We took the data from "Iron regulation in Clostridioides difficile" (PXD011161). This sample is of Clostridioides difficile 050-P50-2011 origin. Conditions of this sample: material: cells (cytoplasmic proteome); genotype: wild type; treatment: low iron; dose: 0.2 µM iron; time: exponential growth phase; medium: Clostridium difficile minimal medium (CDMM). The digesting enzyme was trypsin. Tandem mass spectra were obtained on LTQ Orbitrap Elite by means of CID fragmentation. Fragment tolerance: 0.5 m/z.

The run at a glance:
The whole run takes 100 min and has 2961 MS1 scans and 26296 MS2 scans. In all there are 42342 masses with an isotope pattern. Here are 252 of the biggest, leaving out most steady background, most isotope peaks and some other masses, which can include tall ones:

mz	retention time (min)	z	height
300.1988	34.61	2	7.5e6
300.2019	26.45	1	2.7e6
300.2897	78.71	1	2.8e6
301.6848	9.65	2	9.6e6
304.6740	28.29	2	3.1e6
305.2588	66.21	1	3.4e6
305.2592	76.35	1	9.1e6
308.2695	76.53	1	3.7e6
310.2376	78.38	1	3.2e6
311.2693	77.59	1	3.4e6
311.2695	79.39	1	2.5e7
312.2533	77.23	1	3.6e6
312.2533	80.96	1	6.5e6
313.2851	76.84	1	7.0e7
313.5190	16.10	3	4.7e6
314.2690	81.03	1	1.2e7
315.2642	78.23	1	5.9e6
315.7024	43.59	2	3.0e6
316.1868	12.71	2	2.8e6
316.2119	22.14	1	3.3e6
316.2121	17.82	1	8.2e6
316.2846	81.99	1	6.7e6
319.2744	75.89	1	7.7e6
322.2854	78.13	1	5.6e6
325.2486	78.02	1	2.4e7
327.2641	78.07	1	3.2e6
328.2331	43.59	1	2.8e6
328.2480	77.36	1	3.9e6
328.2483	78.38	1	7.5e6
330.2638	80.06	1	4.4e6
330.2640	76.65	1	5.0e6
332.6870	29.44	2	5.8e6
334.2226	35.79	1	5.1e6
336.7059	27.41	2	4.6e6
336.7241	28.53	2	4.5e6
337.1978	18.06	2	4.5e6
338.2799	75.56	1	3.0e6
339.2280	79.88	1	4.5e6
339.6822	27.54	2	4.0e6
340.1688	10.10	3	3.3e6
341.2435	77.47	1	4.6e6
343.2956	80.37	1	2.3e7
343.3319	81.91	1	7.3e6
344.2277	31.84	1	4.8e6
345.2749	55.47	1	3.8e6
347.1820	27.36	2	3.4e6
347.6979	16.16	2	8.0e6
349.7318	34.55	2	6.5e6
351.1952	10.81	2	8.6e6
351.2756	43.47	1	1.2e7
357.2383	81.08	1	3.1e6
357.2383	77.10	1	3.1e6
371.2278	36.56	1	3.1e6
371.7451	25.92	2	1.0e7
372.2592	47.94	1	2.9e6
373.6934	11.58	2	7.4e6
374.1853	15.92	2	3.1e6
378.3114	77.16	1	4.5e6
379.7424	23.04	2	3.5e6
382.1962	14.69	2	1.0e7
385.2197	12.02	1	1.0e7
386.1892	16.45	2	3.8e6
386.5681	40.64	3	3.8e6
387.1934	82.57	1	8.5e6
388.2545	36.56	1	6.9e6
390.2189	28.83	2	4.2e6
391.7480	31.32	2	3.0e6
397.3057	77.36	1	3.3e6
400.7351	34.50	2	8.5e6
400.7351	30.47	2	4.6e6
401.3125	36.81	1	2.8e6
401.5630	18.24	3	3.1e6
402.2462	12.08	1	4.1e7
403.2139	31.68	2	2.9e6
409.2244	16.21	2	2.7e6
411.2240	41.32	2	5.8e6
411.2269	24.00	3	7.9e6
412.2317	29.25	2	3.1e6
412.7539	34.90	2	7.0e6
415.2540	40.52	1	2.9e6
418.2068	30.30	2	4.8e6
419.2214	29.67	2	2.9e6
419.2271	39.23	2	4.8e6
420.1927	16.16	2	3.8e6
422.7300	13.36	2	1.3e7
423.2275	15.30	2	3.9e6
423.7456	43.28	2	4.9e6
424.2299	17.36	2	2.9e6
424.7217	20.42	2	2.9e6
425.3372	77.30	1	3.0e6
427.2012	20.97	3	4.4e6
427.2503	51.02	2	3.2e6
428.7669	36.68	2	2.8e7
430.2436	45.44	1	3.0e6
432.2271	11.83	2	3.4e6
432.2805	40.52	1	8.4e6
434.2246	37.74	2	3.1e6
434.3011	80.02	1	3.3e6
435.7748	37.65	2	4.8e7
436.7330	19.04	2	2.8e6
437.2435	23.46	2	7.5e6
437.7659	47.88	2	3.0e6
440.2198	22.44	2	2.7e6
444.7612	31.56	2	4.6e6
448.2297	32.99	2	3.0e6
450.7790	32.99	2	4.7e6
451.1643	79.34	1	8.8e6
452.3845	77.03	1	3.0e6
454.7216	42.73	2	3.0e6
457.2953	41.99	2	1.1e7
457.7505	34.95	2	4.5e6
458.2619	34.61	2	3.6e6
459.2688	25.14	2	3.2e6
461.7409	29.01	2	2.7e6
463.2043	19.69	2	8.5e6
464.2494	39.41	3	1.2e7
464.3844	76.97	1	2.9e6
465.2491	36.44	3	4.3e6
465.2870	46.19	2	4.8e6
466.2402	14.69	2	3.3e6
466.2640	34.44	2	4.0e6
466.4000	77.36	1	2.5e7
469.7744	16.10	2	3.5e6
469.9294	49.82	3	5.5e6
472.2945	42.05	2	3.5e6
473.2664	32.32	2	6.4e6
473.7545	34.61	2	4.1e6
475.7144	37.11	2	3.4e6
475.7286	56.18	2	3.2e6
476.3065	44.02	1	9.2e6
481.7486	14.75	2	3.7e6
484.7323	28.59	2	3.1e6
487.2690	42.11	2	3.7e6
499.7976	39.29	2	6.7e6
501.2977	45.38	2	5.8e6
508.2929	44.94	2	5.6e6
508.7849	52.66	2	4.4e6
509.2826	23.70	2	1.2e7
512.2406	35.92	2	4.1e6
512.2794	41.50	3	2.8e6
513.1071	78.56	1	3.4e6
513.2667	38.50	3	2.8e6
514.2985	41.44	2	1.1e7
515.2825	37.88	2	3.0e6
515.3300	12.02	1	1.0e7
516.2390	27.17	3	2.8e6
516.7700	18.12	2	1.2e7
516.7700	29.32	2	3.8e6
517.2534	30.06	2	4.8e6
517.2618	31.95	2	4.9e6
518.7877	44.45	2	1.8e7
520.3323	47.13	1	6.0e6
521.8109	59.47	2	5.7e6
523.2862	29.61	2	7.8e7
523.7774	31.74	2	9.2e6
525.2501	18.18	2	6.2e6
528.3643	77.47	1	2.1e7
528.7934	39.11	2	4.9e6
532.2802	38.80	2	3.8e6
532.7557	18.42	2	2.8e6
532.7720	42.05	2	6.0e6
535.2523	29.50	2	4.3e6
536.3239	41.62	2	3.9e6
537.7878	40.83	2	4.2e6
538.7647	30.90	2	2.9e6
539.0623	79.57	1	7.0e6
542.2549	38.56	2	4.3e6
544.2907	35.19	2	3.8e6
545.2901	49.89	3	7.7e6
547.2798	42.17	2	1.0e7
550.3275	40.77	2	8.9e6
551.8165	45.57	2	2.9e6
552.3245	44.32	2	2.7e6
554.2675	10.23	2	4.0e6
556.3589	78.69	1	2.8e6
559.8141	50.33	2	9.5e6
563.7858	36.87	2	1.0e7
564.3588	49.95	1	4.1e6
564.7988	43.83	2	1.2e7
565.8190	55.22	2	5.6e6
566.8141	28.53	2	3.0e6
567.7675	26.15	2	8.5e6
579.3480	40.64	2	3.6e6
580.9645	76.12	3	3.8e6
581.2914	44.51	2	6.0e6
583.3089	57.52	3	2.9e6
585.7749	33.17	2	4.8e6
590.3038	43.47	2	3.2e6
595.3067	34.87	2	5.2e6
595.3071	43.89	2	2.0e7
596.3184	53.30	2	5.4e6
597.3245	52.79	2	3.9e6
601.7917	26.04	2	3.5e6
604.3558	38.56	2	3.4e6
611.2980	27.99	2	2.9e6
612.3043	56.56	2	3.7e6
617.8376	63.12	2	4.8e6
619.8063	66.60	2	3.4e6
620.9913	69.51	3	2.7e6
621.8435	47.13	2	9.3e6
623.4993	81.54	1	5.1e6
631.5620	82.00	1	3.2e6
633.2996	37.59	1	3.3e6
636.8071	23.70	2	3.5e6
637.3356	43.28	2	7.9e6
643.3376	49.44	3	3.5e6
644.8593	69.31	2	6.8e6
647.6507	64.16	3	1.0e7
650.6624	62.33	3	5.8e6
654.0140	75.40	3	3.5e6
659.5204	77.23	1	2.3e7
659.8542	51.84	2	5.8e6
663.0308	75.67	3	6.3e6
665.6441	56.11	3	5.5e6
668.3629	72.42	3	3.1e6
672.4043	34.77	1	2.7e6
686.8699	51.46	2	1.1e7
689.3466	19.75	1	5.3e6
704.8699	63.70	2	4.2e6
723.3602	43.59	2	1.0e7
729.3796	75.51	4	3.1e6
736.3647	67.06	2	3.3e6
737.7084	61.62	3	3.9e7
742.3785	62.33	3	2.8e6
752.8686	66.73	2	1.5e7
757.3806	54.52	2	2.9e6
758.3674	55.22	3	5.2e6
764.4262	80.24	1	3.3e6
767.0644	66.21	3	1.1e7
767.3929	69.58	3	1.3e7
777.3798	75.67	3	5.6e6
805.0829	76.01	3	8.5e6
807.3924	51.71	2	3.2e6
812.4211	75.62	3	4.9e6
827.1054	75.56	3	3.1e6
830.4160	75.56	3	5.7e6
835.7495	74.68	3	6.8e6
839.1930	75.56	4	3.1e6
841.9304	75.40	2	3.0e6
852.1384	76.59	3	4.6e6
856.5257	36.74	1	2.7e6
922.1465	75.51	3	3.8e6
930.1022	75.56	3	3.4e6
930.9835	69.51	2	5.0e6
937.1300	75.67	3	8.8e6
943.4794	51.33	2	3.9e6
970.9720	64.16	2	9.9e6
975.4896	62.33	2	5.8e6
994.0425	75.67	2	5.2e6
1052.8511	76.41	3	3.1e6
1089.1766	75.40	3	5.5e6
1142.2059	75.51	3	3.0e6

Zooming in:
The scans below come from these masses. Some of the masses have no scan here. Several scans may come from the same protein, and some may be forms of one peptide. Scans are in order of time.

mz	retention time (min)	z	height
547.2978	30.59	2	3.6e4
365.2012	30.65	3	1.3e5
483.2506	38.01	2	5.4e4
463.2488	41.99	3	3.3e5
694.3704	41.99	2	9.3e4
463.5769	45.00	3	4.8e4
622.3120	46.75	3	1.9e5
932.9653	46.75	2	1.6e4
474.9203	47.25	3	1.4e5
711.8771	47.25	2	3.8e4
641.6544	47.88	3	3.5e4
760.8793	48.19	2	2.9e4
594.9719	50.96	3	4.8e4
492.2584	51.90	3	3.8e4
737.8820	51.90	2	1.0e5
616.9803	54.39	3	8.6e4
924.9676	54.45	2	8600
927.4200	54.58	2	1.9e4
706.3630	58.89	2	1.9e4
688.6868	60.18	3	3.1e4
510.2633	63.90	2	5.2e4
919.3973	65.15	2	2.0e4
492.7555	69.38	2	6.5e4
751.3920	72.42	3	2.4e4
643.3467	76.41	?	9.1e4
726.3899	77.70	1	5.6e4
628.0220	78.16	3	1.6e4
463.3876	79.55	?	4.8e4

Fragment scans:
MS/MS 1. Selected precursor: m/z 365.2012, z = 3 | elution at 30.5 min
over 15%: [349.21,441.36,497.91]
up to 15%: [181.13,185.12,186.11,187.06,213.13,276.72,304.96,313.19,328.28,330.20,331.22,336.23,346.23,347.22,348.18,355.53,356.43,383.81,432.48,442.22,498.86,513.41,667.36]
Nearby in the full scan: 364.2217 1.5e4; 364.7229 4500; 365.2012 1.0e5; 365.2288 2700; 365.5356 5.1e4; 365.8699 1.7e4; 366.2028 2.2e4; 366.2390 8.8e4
Assignment: VLDVDNYKK (confidence 99%)
Interpreted peaks: 383.81 -> y6(2+), 441.36 -> y7(2+), 497.91 -> y8(2+), 213.13 -> b2, 185.12 -> a2 or y4(3+)

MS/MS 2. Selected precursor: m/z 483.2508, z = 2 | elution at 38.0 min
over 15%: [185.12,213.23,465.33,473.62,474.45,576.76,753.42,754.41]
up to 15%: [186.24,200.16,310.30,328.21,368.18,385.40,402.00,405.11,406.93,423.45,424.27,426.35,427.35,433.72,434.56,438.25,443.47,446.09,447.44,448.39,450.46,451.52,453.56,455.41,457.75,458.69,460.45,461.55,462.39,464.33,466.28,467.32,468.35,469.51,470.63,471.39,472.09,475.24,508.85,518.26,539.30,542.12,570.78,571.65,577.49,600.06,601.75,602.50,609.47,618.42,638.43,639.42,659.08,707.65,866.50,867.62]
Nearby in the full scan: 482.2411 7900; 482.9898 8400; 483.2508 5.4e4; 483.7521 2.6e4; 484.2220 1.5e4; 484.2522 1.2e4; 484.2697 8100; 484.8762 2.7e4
Assignment: VLDVDNYK (confidence 99%)
Interpreted peaks: 424.27 -> y3, 539.30 -> y4, 638.43 -> y5, 753.42 -> y6, 866.50 -> y7, 213.23 -> b2, 328.21 -> b3, 427.35 -> b4, 185.12 -> a2, 754.41 -> y6+i, 867.62 -> y7+i

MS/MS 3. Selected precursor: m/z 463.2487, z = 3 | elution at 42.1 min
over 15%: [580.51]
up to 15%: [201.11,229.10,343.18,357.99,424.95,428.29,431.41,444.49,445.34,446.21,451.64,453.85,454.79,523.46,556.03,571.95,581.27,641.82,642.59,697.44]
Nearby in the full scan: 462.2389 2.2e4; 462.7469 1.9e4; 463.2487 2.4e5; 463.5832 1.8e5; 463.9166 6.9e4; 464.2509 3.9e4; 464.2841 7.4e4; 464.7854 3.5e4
Assignment: DINIAFNNKPNK (confidence 90%)
Interpreted peaks: 431.41 -> y7(2+), 523.46 -> y9(2+), 580.51 -> y10(2+), 229.10 -> b2, 343.18 -> b3, 451.64 -> b8(2+), 201.11 -> a2, 428.29 -> a4

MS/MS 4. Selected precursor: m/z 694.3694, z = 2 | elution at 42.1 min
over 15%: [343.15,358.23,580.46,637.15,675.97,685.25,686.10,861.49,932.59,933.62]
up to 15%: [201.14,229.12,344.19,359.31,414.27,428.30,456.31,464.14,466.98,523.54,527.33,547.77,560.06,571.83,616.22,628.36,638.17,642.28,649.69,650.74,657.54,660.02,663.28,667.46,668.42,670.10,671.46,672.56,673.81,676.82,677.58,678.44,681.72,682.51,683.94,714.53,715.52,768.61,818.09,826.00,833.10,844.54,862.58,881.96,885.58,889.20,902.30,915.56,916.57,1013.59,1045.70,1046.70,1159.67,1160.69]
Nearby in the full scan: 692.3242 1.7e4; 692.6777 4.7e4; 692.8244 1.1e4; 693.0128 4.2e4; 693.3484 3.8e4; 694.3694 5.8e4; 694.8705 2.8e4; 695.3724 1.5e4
Same neutral mass as scan 3, in a different charge state and at about the same time. The peaks in common include that scan's b2, b3, y9(2+) and y10(2+).
Assignment: DINIAFNNKPNK (confidence 99%)
Interpreted peaks: 358.23 -> y3, 714.53 -> y6, 861.49 -> y7, 932.59 -> y8, 466.98 -> y8(2+), 1045.70 -> y9, 523.54 -> y9(2+), 1159.67 -> y10, 580.46 -> y10(2+), 637.15 -> y11(2+), 229.12 -> b2, 343.15 -> b3, 456.31 -> b4, 527.33 -> b5, 844.54 -> y7-NH3, 915.56 -> y8-NH3, 1013.59 -> b9-NH3, 201.14 -> a2, 428.30 -> a4, 685.25 -> p-H2O(2+), 359.31 -> y3+i, 715.52 -> y6+i, 862.58 -> y7+i, 916.57 -> y8-NH3+i, 933.62 -> y8+i, 1046.70 -> y9+i, 1160.69 -> y10+i

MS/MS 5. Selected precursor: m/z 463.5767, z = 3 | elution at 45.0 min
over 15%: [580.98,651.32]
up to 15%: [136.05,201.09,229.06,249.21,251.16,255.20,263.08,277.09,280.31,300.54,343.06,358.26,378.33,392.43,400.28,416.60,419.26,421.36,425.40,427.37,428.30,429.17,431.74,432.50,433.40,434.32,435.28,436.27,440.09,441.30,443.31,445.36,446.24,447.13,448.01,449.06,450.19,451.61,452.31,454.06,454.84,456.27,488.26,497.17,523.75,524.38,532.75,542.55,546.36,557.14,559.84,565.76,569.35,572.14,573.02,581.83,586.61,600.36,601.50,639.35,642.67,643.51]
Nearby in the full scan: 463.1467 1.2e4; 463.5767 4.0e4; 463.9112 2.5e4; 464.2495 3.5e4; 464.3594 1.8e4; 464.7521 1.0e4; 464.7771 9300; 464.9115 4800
Relative to scan 3, this peptide measures about 0.98 Da heavier. Recurring here: that scan's b2, b3, y7(2+), y9(2+) and y10(2+).
Assignment: DINIAFN[Deamidated]NKPNK (confidence 70%); or DINIAFNN[Deamidated]KPNK (confidence 10%); or DINIAFNNKPN[Deamidated]K (confidence 10%)
Interpreted peaks for the leading candidate: 600.36 -> y5, 431.74 -> y7(2+), 523.75 -> y9(2+), 580.98 -> y10(2+), 229.06 -> b2, 343.06 -> b3, 456.27 -> b4, 201.09 -> a2, 601.50 -> y5+i

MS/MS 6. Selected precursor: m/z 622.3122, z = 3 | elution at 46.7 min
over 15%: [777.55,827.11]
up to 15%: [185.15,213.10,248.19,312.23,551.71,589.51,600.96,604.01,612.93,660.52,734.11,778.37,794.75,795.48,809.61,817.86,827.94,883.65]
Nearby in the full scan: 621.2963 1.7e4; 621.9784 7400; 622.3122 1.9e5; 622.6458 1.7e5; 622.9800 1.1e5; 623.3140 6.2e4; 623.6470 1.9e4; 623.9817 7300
Assignment: VLVSM[Oxidation]IEDDNLEKDTK (confidence 90%)
Interpreted peaks: 248.19 -> y2, 604.01 -> y10(2+), 660.52 -> y11(2+), 734.11 -> y12(2+), 777.55 -> y13(2+), 827.11 -> y14(2+), 551.71 -> y14(3+), 883.65 -> y15(2+), 589.51 -> y15(3+), 213.10 -> b2, 312.23 -> b3, 809.61 -> b14(2+)

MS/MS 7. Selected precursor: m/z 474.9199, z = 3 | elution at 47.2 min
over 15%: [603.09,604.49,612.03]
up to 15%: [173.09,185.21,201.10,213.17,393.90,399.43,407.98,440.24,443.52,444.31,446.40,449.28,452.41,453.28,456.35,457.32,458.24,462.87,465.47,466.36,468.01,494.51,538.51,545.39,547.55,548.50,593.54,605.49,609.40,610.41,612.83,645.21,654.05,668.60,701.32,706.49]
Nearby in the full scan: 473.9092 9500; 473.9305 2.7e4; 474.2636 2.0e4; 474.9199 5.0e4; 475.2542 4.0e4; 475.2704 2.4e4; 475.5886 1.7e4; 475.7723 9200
Assignment: SLEENKIDAYIK (confidence 98%)
Interpreted peaks: 609.40 -> y5, 547.55 -> y9(2+), 612.03 -> y10(2+), 668.60 -> y11(2+), 201.10 -> b2, 701.32 -> b6, 465.47 -> b8(2+), 603.09 -> y10-H2O(2+), 456.35 -> b8-H2O(2+), 173.09 -> a2, 610.41 -> y5+i

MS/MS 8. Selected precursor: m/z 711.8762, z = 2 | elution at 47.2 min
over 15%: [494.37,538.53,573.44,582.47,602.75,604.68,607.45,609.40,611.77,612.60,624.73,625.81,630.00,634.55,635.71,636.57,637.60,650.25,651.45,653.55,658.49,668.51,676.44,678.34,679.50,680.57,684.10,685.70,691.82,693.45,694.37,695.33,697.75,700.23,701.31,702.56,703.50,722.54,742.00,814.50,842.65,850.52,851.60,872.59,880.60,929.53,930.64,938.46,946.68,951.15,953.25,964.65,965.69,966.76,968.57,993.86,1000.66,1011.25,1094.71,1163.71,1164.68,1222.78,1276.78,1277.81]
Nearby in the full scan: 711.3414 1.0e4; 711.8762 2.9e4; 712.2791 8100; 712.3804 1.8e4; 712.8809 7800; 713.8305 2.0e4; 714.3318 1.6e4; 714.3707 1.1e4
Assignment: SLEENKIDAYIK (confidence 99%)
Interpreted peaks: 494.37 -> y4, 609.40 -> y5, 722.54 -> y6, 850.52 -> y7, 964.65 -> y8, 1222.78 -> y10, 668.51 -> y11(2+), 814.50 -> b7, 929.53 -> b8, 1000.66 -> b9, 1163.71 -> b10, 582.47 -> b10(2+), 1276.78 -> b11, 930.64 -> b8+i, 965.69 -> y8+i, 1164.68 -> b10+i, 1277.81 -> b11+i

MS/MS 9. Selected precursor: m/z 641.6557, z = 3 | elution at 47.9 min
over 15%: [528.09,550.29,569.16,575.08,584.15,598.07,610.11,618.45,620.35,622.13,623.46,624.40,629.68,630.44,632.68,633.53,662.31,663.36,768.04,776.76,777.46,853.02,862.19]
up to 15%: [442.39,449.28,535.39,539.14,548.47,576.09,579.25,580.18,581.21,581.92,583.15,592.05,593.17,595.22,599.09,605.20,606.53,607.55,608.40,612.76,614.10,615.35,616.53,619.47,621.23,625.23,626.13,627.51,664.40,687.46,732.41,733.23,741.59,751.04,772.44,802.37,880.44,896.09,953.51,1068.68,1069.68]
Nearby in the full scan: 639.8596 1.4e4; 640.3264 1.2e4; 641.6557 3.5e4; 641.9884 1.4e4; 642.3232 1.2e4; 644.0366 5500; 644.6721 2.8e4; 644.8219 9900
Assignment: SLGLAGVM[Oxidation]GGANSEITSNTK (confidence 90%)
Interpreted peaks: 449.28 -> y4, 550.29 -> y5, 663.36 -> y6, 741.59 -> y15(2+), 862.19 -> y18(2+), 442.39 -> b5, 802.37 -> b9, 687.46 -> b15(2+), 664.40 -> y6+i

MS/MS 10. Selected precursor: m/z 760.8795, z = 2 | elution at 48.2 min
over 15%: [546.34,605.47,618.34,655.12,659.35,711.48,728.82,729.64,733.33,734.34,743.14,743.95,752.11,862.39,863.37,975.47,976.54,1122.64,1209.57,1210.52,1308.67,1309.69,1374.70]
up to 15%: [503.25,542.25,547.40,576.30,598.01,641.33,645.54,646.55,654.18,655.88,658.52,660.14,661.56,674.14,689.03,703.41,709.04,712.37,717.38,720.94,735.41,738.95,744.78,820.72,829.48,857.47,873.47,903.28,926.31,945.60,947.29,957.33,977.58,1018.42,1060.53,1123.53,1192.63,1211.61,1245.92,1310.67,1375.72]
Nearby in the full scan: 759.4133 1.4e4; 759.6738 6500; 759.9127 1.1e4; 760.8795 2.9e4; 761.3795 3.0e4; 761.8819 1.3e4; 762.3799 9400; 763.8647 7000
Compared with scan 6, the neutral mass is about 344.17 Da lighter. Shifted by that mass, divided by the ion's charge: that scan's y13(2+) to 605.47 (y10(2+) here), y14(2+) to 655.12 (y11(2+) here), y15(2+) to 711.48 (y12(2+) here).
Assignment: VLVSM[Oxidation]IEDDNLEK (confidence 99%)
Interpreted peaks: 503.25 -> y4, 618.34 -> y5, 733.33 -> y6, 862.39 -> y7, 975.47 -> y8, 1122.64 -> y9, 1209.57 -> y10, 605.47 -> y10(2+), 1308.67 -> y11, 655.12 -> y11(2+), 711.48 -> y12(2+), 546.34 -> b5, 659.35 -> b6, 1018.42 -> b9, 1374.70 -> b12, 641.33 -> b6-H2O, 752.11 -> p-H2O(2+), 863.37 -> y7+i, 976.54 -> y8+i, 1123.53 -> y9+i, 1210.52 -> y10+i, 1309.69 -> y11+i, 1375.72 -> b12+i

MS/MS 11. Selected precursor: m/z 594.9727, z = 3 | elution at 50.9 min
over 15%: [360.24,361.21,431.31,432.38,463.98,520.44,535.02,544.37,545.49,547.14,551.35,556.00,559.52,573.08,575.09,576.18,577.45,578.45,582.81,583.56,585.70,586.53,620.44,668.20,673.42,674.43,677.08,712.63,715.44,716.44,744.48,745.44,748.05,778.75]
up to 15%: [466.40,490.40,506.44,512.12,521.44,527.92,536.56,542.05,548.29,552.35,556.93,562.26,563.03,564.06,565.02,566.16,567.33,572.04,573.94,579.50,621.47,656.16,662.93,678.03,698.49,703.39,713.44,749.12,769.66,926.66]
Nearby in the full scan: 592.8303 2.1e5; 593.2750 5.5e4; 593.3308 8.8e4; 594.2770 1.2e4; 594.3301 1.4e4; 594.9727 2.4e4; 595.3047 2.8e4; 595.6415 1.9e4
Assignment: NEKDLDPNLAEIAANR (confidence 99%)
Interpreted peaks: 360.24 -> y3, 431.31 -> y4, 544.37 -> y5, 673.42 -> y6, 744.48 -> y7, 535.02 -> y10(2+), 715.44 -> b6, 463.98 -> b8(2+), 520.44 -> b9(2+), 556.00 -> b10(2+), 620.44 -> b11(2+), 677.08 -> b12(2+), 712.63 -> b13(2+), 748.05 -> b14(2+), 361.21 -> y3+i, 432.38 -> y4+i, 545.49 -> y5+i, 674.43 -> y6+i, 745.44 -> y7+i

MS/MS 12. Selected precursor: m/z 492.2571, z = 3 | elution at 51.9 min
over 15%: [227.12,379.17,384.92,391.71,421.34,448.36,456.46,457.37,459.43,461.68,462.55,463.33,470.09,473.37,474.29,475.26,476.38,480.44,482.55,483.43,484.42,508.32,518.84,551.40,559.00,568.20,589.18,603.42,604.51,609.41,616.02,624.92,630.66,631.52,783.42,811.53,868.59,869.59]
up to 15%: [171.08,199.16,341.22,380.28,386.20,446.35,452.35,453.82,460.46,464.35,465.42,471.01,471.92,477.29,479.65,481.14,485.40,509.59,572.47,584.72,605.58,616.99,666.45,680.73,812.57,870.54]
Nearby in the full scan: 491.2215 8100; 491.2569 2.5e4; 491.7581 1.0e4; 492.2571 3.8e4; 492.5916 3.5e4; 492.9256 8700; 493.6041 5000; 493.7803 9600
Assignment: LLNPLGEETSVM[Oxidation]R (confidence 95%)
Interpreted peaks: 508.32 -> y4, 609.41 -> y5, 624.92 -> y11(2+), 227.12 -> b2, 341.22 -> b3, 551.40 -> b5, 199.16 -> a2, 421.34 -> y3 or b4-NH3

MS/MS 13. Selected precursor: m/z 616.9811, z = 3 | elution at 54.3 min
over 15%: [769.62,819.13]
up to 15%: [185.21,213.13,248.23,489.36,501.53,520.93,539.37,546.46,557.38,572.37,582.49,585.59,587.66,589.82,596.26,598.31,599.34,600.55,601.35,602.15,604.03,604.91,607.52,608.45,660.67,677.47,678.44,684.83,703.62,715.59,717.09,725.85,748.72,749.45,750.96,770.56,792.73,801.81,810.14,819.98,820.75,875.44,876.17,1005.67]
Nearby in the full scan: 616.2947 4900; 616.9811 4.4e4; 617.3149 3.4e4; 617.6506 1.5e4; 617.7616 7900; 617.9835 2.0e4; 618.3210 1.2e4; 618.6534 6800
Against scan 6, the neutral mass is about 15.99 Da lighter. Recurring here: scan 6's b2 and y11(2+). Moved by the same mass, divided by the ion's charge: scan 6's y12(2+) to 725.85, y13(2+) to 769.62, y14(2+) to 819.13, y15(2+) to 875.44.
Assignment: VLVSMIEDDNLEKDTK (confidence 99%)
Interpreted peaks: 660.67 -> y11(2+), 725.85 -> y12(2+), 769.62 -> y13(2+), 819.13 -> y14(2+), 875.44 -> y15(2+), 213.13 -> b2

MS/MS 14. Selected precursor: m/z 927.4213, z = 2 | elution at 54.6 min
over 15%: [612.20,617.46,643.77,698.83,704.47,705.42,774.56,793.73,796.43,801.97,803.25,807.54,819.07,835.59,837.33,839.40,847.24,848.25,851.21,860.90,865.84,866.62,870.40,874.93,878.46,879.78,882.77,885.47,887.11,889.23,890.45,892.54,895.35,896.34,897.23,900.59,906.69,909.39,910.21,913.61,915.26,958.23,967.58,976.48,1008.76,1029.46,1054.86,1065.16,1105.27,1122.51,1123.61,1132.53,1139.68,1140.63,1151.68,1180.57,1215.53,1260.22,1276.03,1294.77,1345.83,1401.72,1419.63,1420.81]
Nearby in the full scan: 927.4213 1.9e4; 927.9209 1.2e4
Assignment: unknown

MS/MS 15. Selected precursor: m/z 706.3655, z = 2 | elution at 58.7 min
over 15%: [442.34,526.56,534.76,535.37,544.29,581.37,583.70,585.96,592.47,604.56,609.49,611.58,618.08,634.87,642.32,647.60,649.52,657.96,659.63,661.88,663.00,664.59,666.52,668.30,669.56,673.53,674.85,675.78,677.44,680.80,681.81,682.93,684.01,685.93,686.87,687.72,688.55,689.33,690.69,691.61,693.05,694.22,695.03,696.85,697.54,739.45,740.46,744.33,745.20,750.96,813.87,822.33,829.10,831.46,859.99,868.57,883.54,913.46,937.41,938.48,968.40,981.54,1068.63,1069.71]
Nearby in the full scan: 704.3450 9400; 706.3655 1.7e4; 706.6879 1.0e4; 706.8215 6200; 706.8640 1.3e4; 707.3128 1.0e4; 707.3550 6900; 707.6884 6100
Relative to scan 11, this peptide measures about 371.18 Da lighter. The peaks in common include that scan's y5, y6, y7 and y10(2+).
Assignment: DLDPNLAEIAANR (confidence 98%)
Interpreted peaks: 544.29 -> y5, 673.53 -> y6, 744.33 -> y7, 1068.63 -> y10, 534.76 -> y10(2+), 592.47 -> y11(2+), 668.30 -> b6, 739.45 -> b7, 868.57 -> b8, 981.54 -> b9, 697.54 -> p-H2O(2+), 745.20 -> y7+i, 1069.71 -> y10+i

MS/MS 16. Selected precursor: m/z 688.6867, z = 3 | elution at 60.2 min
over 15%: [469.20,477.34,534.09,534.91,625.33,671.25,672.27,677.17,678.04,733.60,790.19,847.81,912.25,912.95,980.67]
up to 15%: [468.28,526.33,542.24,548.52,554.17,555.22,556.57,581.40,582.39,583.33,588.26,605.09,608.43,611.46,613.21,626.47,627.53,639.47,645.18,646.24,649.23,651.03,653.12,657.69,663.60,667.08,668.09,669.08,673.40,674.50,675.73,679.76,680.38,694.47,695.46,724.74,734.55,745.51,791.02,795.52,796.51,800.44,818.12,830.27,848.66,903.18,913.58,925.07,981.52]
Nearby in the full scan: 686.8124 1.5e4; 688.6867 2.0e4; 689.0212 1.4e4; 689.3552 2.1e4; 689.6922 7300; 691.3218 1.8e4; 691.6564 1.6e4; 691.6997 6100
Assignment: QIEDIIKEN[Deamidated]GQGLVESYK (confidence 75%); or QIEDIIKENGQ[Deamidated]GLVESYK (confidence 15%)
Interpreted peaks for the leading candidate: 526.33 -> y4, 625.33 -> y5, 795.52 -> y7, 980.67 -> y9, 548.52 -> y10(2+), 613.21 -> y11(2+), 677.17 -> y12(2+), 733.60 -> y13(2+), 790.19 -> y14(2+), 847.81 -> y15(2+), 912.25 -> y16(2+), 468.28 -> b4-H2O, 581.40 -> b5-H2O, 582.39 -> b5-NH3, 694.47 -> b6-H2O, 534.09 -> b9-H2O(2+), 981.52 -> y9+i

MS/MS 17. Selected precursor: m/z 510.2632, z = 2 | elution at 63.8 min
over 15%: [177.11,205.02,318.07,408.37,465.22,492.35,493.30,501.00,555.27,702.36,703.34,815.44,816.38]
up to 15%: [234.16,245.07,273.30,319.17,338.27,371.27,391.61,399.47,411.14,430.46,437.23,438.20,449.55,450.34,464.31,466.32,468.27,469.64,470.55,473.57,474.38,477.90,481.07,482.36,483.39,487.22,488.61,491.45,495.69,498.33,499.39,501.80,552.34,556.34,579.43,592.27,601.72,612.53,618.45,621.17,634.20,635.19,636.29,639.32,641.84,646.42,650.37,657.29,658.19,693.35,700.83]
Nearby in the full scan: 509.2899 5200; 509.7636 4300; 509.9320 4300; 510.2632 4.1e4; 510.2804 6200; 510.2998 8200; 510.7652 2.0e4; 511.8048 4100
Assignment: GFIFSSFSK (confidence 99%)
Interpreted peaks: 234.16 -> y2, 468.27 -> y4, 555.27 -> y5, 702.36 -> y6, 815.44 -> y7, 408.37 -> y7(2+), 205.02 -> b2, 318.07 -> b3, 465.22 -> b4, 552.34 -> b5, 639.32 -> b6, 177.11 -> a2, 501.00 -> p-H2O(2+), 466.32 -> b4+i, 556.34 -> y5+i, 703.34 -> y6+i, 816.38 -> y7+i

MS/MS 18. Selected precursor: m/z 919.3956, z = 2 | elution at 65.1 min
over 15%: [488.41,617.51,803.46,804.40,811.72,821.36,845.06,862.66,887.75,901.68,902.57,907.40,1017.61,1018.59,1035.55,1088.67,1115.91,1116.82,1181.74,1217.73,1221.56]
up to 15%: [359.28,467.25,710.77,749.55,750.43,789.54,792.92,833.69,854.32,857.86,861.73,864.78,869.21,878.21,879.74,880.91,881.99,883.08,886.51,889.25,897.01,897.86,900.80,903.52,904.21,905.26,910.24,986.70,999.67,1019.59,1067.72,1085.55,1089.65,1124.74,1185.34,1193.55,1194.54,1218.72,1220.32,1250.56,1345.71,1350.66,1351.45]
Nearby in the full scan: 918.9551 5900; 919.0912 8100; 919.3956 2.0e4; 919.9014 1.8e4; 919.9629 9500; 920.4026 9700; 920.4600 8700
Assignment: TDM[Oxidation]EQEADVWEEIAR (confidence 99%)
Interpreted peaks: 359.28 -> y3, 488.41 -> y4, 617.51 -> y5, 803.46 -> y6, 902.57 -> y7, 1017.61 -> y8, 1088.67 -> y9, 1217.73 -> y10, 1345.71 -> y11, 811.72 -> y13(2+), 869.21 -> y14(2+), 750.43 -> b6, 821.36 -> b7, 1035.55 -> b9, 1221.56 -> b10, 1350.66 -> b11, 1193.55 -> a10, 804.40 -> y6+i, 903.52 -> y7+i, 1018.59 -> y8+i, 1089.65 -> y9+i, 1218.72 -> y10+i

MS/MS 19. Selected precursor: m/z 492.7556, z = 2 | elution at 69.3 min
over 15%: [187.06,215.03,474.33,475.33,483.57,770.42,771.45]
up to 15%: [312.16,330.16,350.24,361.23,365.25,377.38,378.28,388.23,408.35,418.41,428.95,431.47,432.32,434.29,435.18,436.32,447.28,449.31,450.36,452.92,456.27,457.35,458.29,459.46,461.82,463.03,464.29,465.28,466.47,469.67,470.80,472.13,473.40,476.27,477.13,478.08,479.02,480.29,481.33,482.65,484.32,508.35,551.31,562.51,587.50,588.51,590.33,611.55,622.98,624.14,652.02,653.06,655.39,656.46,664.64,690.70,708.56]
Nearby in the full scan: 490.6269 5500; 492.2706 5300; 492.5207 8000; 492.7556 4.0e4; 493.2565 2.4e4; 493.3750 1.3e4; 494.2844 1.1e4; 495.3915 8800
Assignment: DVDFFTLK (confidence 99%)
Interpreted peaks: 361.23 -> y3, 508.35 -> y4, 655.39 -> y5, 770.42 -> y6, 215.03 -> b2, 330.16 -> b3, 312.16 -> b3-H2O, 187.06 -> a2, 483.57 -> p-H2O(2+), 656.46 -> y5+i, 771.45 -> y6+i

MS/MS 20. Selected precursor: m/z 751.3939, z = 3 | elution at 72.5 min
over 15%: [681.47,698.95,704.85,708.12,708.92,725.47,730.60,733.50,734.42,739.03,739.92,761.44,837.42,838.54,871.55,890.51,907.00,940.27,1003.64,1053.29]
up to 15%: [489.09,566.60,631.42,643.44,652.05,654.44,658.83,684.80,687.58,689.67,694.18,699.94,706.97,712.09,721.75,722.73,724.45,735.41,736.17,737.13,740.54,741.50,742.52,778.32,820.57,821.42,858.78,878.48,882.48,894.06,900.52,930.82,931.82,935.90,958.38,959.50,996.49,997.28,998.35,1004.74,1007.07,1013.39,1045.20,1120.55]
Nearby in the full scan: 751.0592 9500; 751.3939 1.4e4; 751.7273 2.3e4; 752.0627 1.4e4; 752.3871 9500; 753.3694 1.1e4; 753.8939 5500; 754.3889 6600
Assignment: IYGFENIPSVQLEGNTTAGIK with an M+1 precursor (confidence 99%)
Interpreted peaks: 761.44 -> y8, 890.51 -> y9, 1003.64 -> y10, 566.60 -> y11(2+), 708.12 -> y14(2+), 724.45 -> b6, 837.42 -> b7, 1120.55 -> b10, 681.47 -> b12(2+), 996.49 -> b19(2+), 1053.29 -> b20(2+), 1004.74 -> y10+i

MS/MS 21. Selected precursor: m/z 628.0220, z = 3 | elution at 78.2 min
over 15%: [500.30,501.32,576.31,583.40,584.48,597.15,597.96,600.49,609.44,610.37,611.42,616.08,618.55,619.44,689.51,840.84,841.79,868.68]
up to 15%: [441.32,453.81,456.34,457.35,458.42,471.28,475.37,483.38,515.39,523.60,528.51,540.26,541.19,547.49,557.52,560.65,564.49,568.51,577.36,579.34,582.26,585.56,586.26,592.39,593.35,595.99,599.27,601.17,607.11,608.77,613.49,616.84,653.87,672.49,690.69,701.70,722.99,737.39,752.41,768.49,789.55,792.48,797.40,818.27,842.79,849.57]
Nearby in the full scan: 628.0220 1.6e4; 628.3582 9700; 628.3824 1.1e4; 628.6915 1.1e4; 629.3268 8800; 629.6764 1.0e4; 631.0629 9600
Assignment: LANPDIIVEEVLTNLTK (confidence 90%)
Interpreted peaks: 475.37 -> y4, 576.31 -> y5, 689.51 -> y6, 792.48 -> y14(2+), 849.57 -> y15(2+), 737.39 -> b7, 653.87 -> b12(2+), 868.68 -> b16(2+), 752.41 -> b14-H2O(2+), 577.36 -> y5+i, 690.69 -> y6+i

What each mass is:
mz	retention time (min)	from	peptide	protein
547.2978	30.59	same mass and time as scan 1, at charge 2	VLDVDNYKK	CPBP family intramembrane metalloprotease (A0A9P3WWK0)
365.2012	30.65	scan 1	VLDVDNYKK	CPBP family intramembrane metalloprotease (A0A9P3WWK0)
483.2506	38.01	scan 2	VLDVDNYK	CPBP family intramembrane metalloprotease (A0A9P3WWK0)
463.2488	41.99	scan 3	DINIAFNNKPNK	CPBP family intramembrane metalloprotease (A0A9P3WWK0)
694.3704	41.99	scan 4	DINIAFNNKPNK	CPBP family intramembrane metalloprotease (A0A9P3WWK0)
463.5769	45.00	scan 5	DINIAFN[Deamidated]NKPNK (site uncertain)	CPBP family intramembrane metalloprotease (A0A9P3WWK0)
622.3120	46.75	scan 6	VLVSM[Oxidation]IEDDNLEKDTK	CPBP family intramembrane metalloprotease (A0A9P3WWK0)
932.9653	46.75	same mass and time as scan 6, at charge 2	VLVSM[Oxidation]IEDDNLEKDTK	CPBP family intramembrane metalloprotease (A0A9P3WWK0)
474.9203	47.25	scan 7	SLEENKIDAYIK	CPBP family intramembrane metalloprotease (A0A9P3WWK0)
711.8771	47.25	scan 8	SLEENKIDAYIK	CPBP family intramembrane metalloprotease (A0A9P3WWK0)
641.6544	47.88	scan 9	SLGLAGVM[Oxidation]GGANSEITSNTK	pheT
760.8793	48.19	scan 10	VLVSM[Oxidation]IEDDNLEK	CPBP family intramembrane metalloprotease (A0A9P3WWK0)
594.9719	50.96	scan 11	NEKDLDPNLAEIAANR	pheT
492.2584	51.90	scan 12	LLNPLGEETSVM[Oxidation]R	pheT
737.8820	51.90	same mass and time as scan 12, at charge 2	LLNPLGEETSVM[Oxidation]R	pheT
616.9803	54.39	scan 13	VLVSMIEDDNLEKDTK	CPBP family intramembrane metalloprotease (A0A9P3WWK0)
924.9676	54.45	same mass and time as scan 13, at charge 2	VLVSMIEDDNLEKDTK	CPBP family intramembrane metalloprotease (A0A9P3WWK0)
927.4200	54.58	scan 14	unknown	-
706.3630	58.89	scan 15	DLDPNLAEIAANR	pheT
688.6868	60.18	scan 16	QIEDIIKEN[Deamidated]GQGLVESYK (site uncertain)	pheT
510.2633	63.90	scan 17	GFIFSSFSK	CPBP family intramembrane metalloprotease (A0A9P3WWK0)
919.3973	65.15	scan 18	TDM[Oxidation]EQEADVWEEIAR	pheT
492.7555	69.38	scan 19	DVDFFTLK	pheT
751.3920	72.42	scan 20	IYGFENIPSVQLEGNTTAGIK with an M+1 precursor	pheT
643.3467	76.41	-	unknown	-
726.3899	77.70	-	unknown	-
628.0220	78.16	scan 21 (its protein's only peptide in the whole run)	LANPDIIVEEVLTNLTK	coaBC (rests on one peptide)
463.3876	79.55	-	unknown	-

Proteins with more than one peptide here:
- Scans 1, 2, 3, 4, 5, 6, 7, 8, 10, 13 and 17: 7 peptides of CPBP family intramembrane metalloprotease (KRQ00_003295, A0A9P3WWK0). These scans cover residues 57-84, 95-115 and 560-568 of its 686 residues.
- Scans 9, 11, 12, 15, 16, 18, 19 and 20: 8 peptides of Phenylalanine--tRNA ligase beta subunit (pheT, Q189P6). These scans cover residues 317-336, 367-382, 460-495, 545-557, 610-617 and 723-740 of its 797 residues.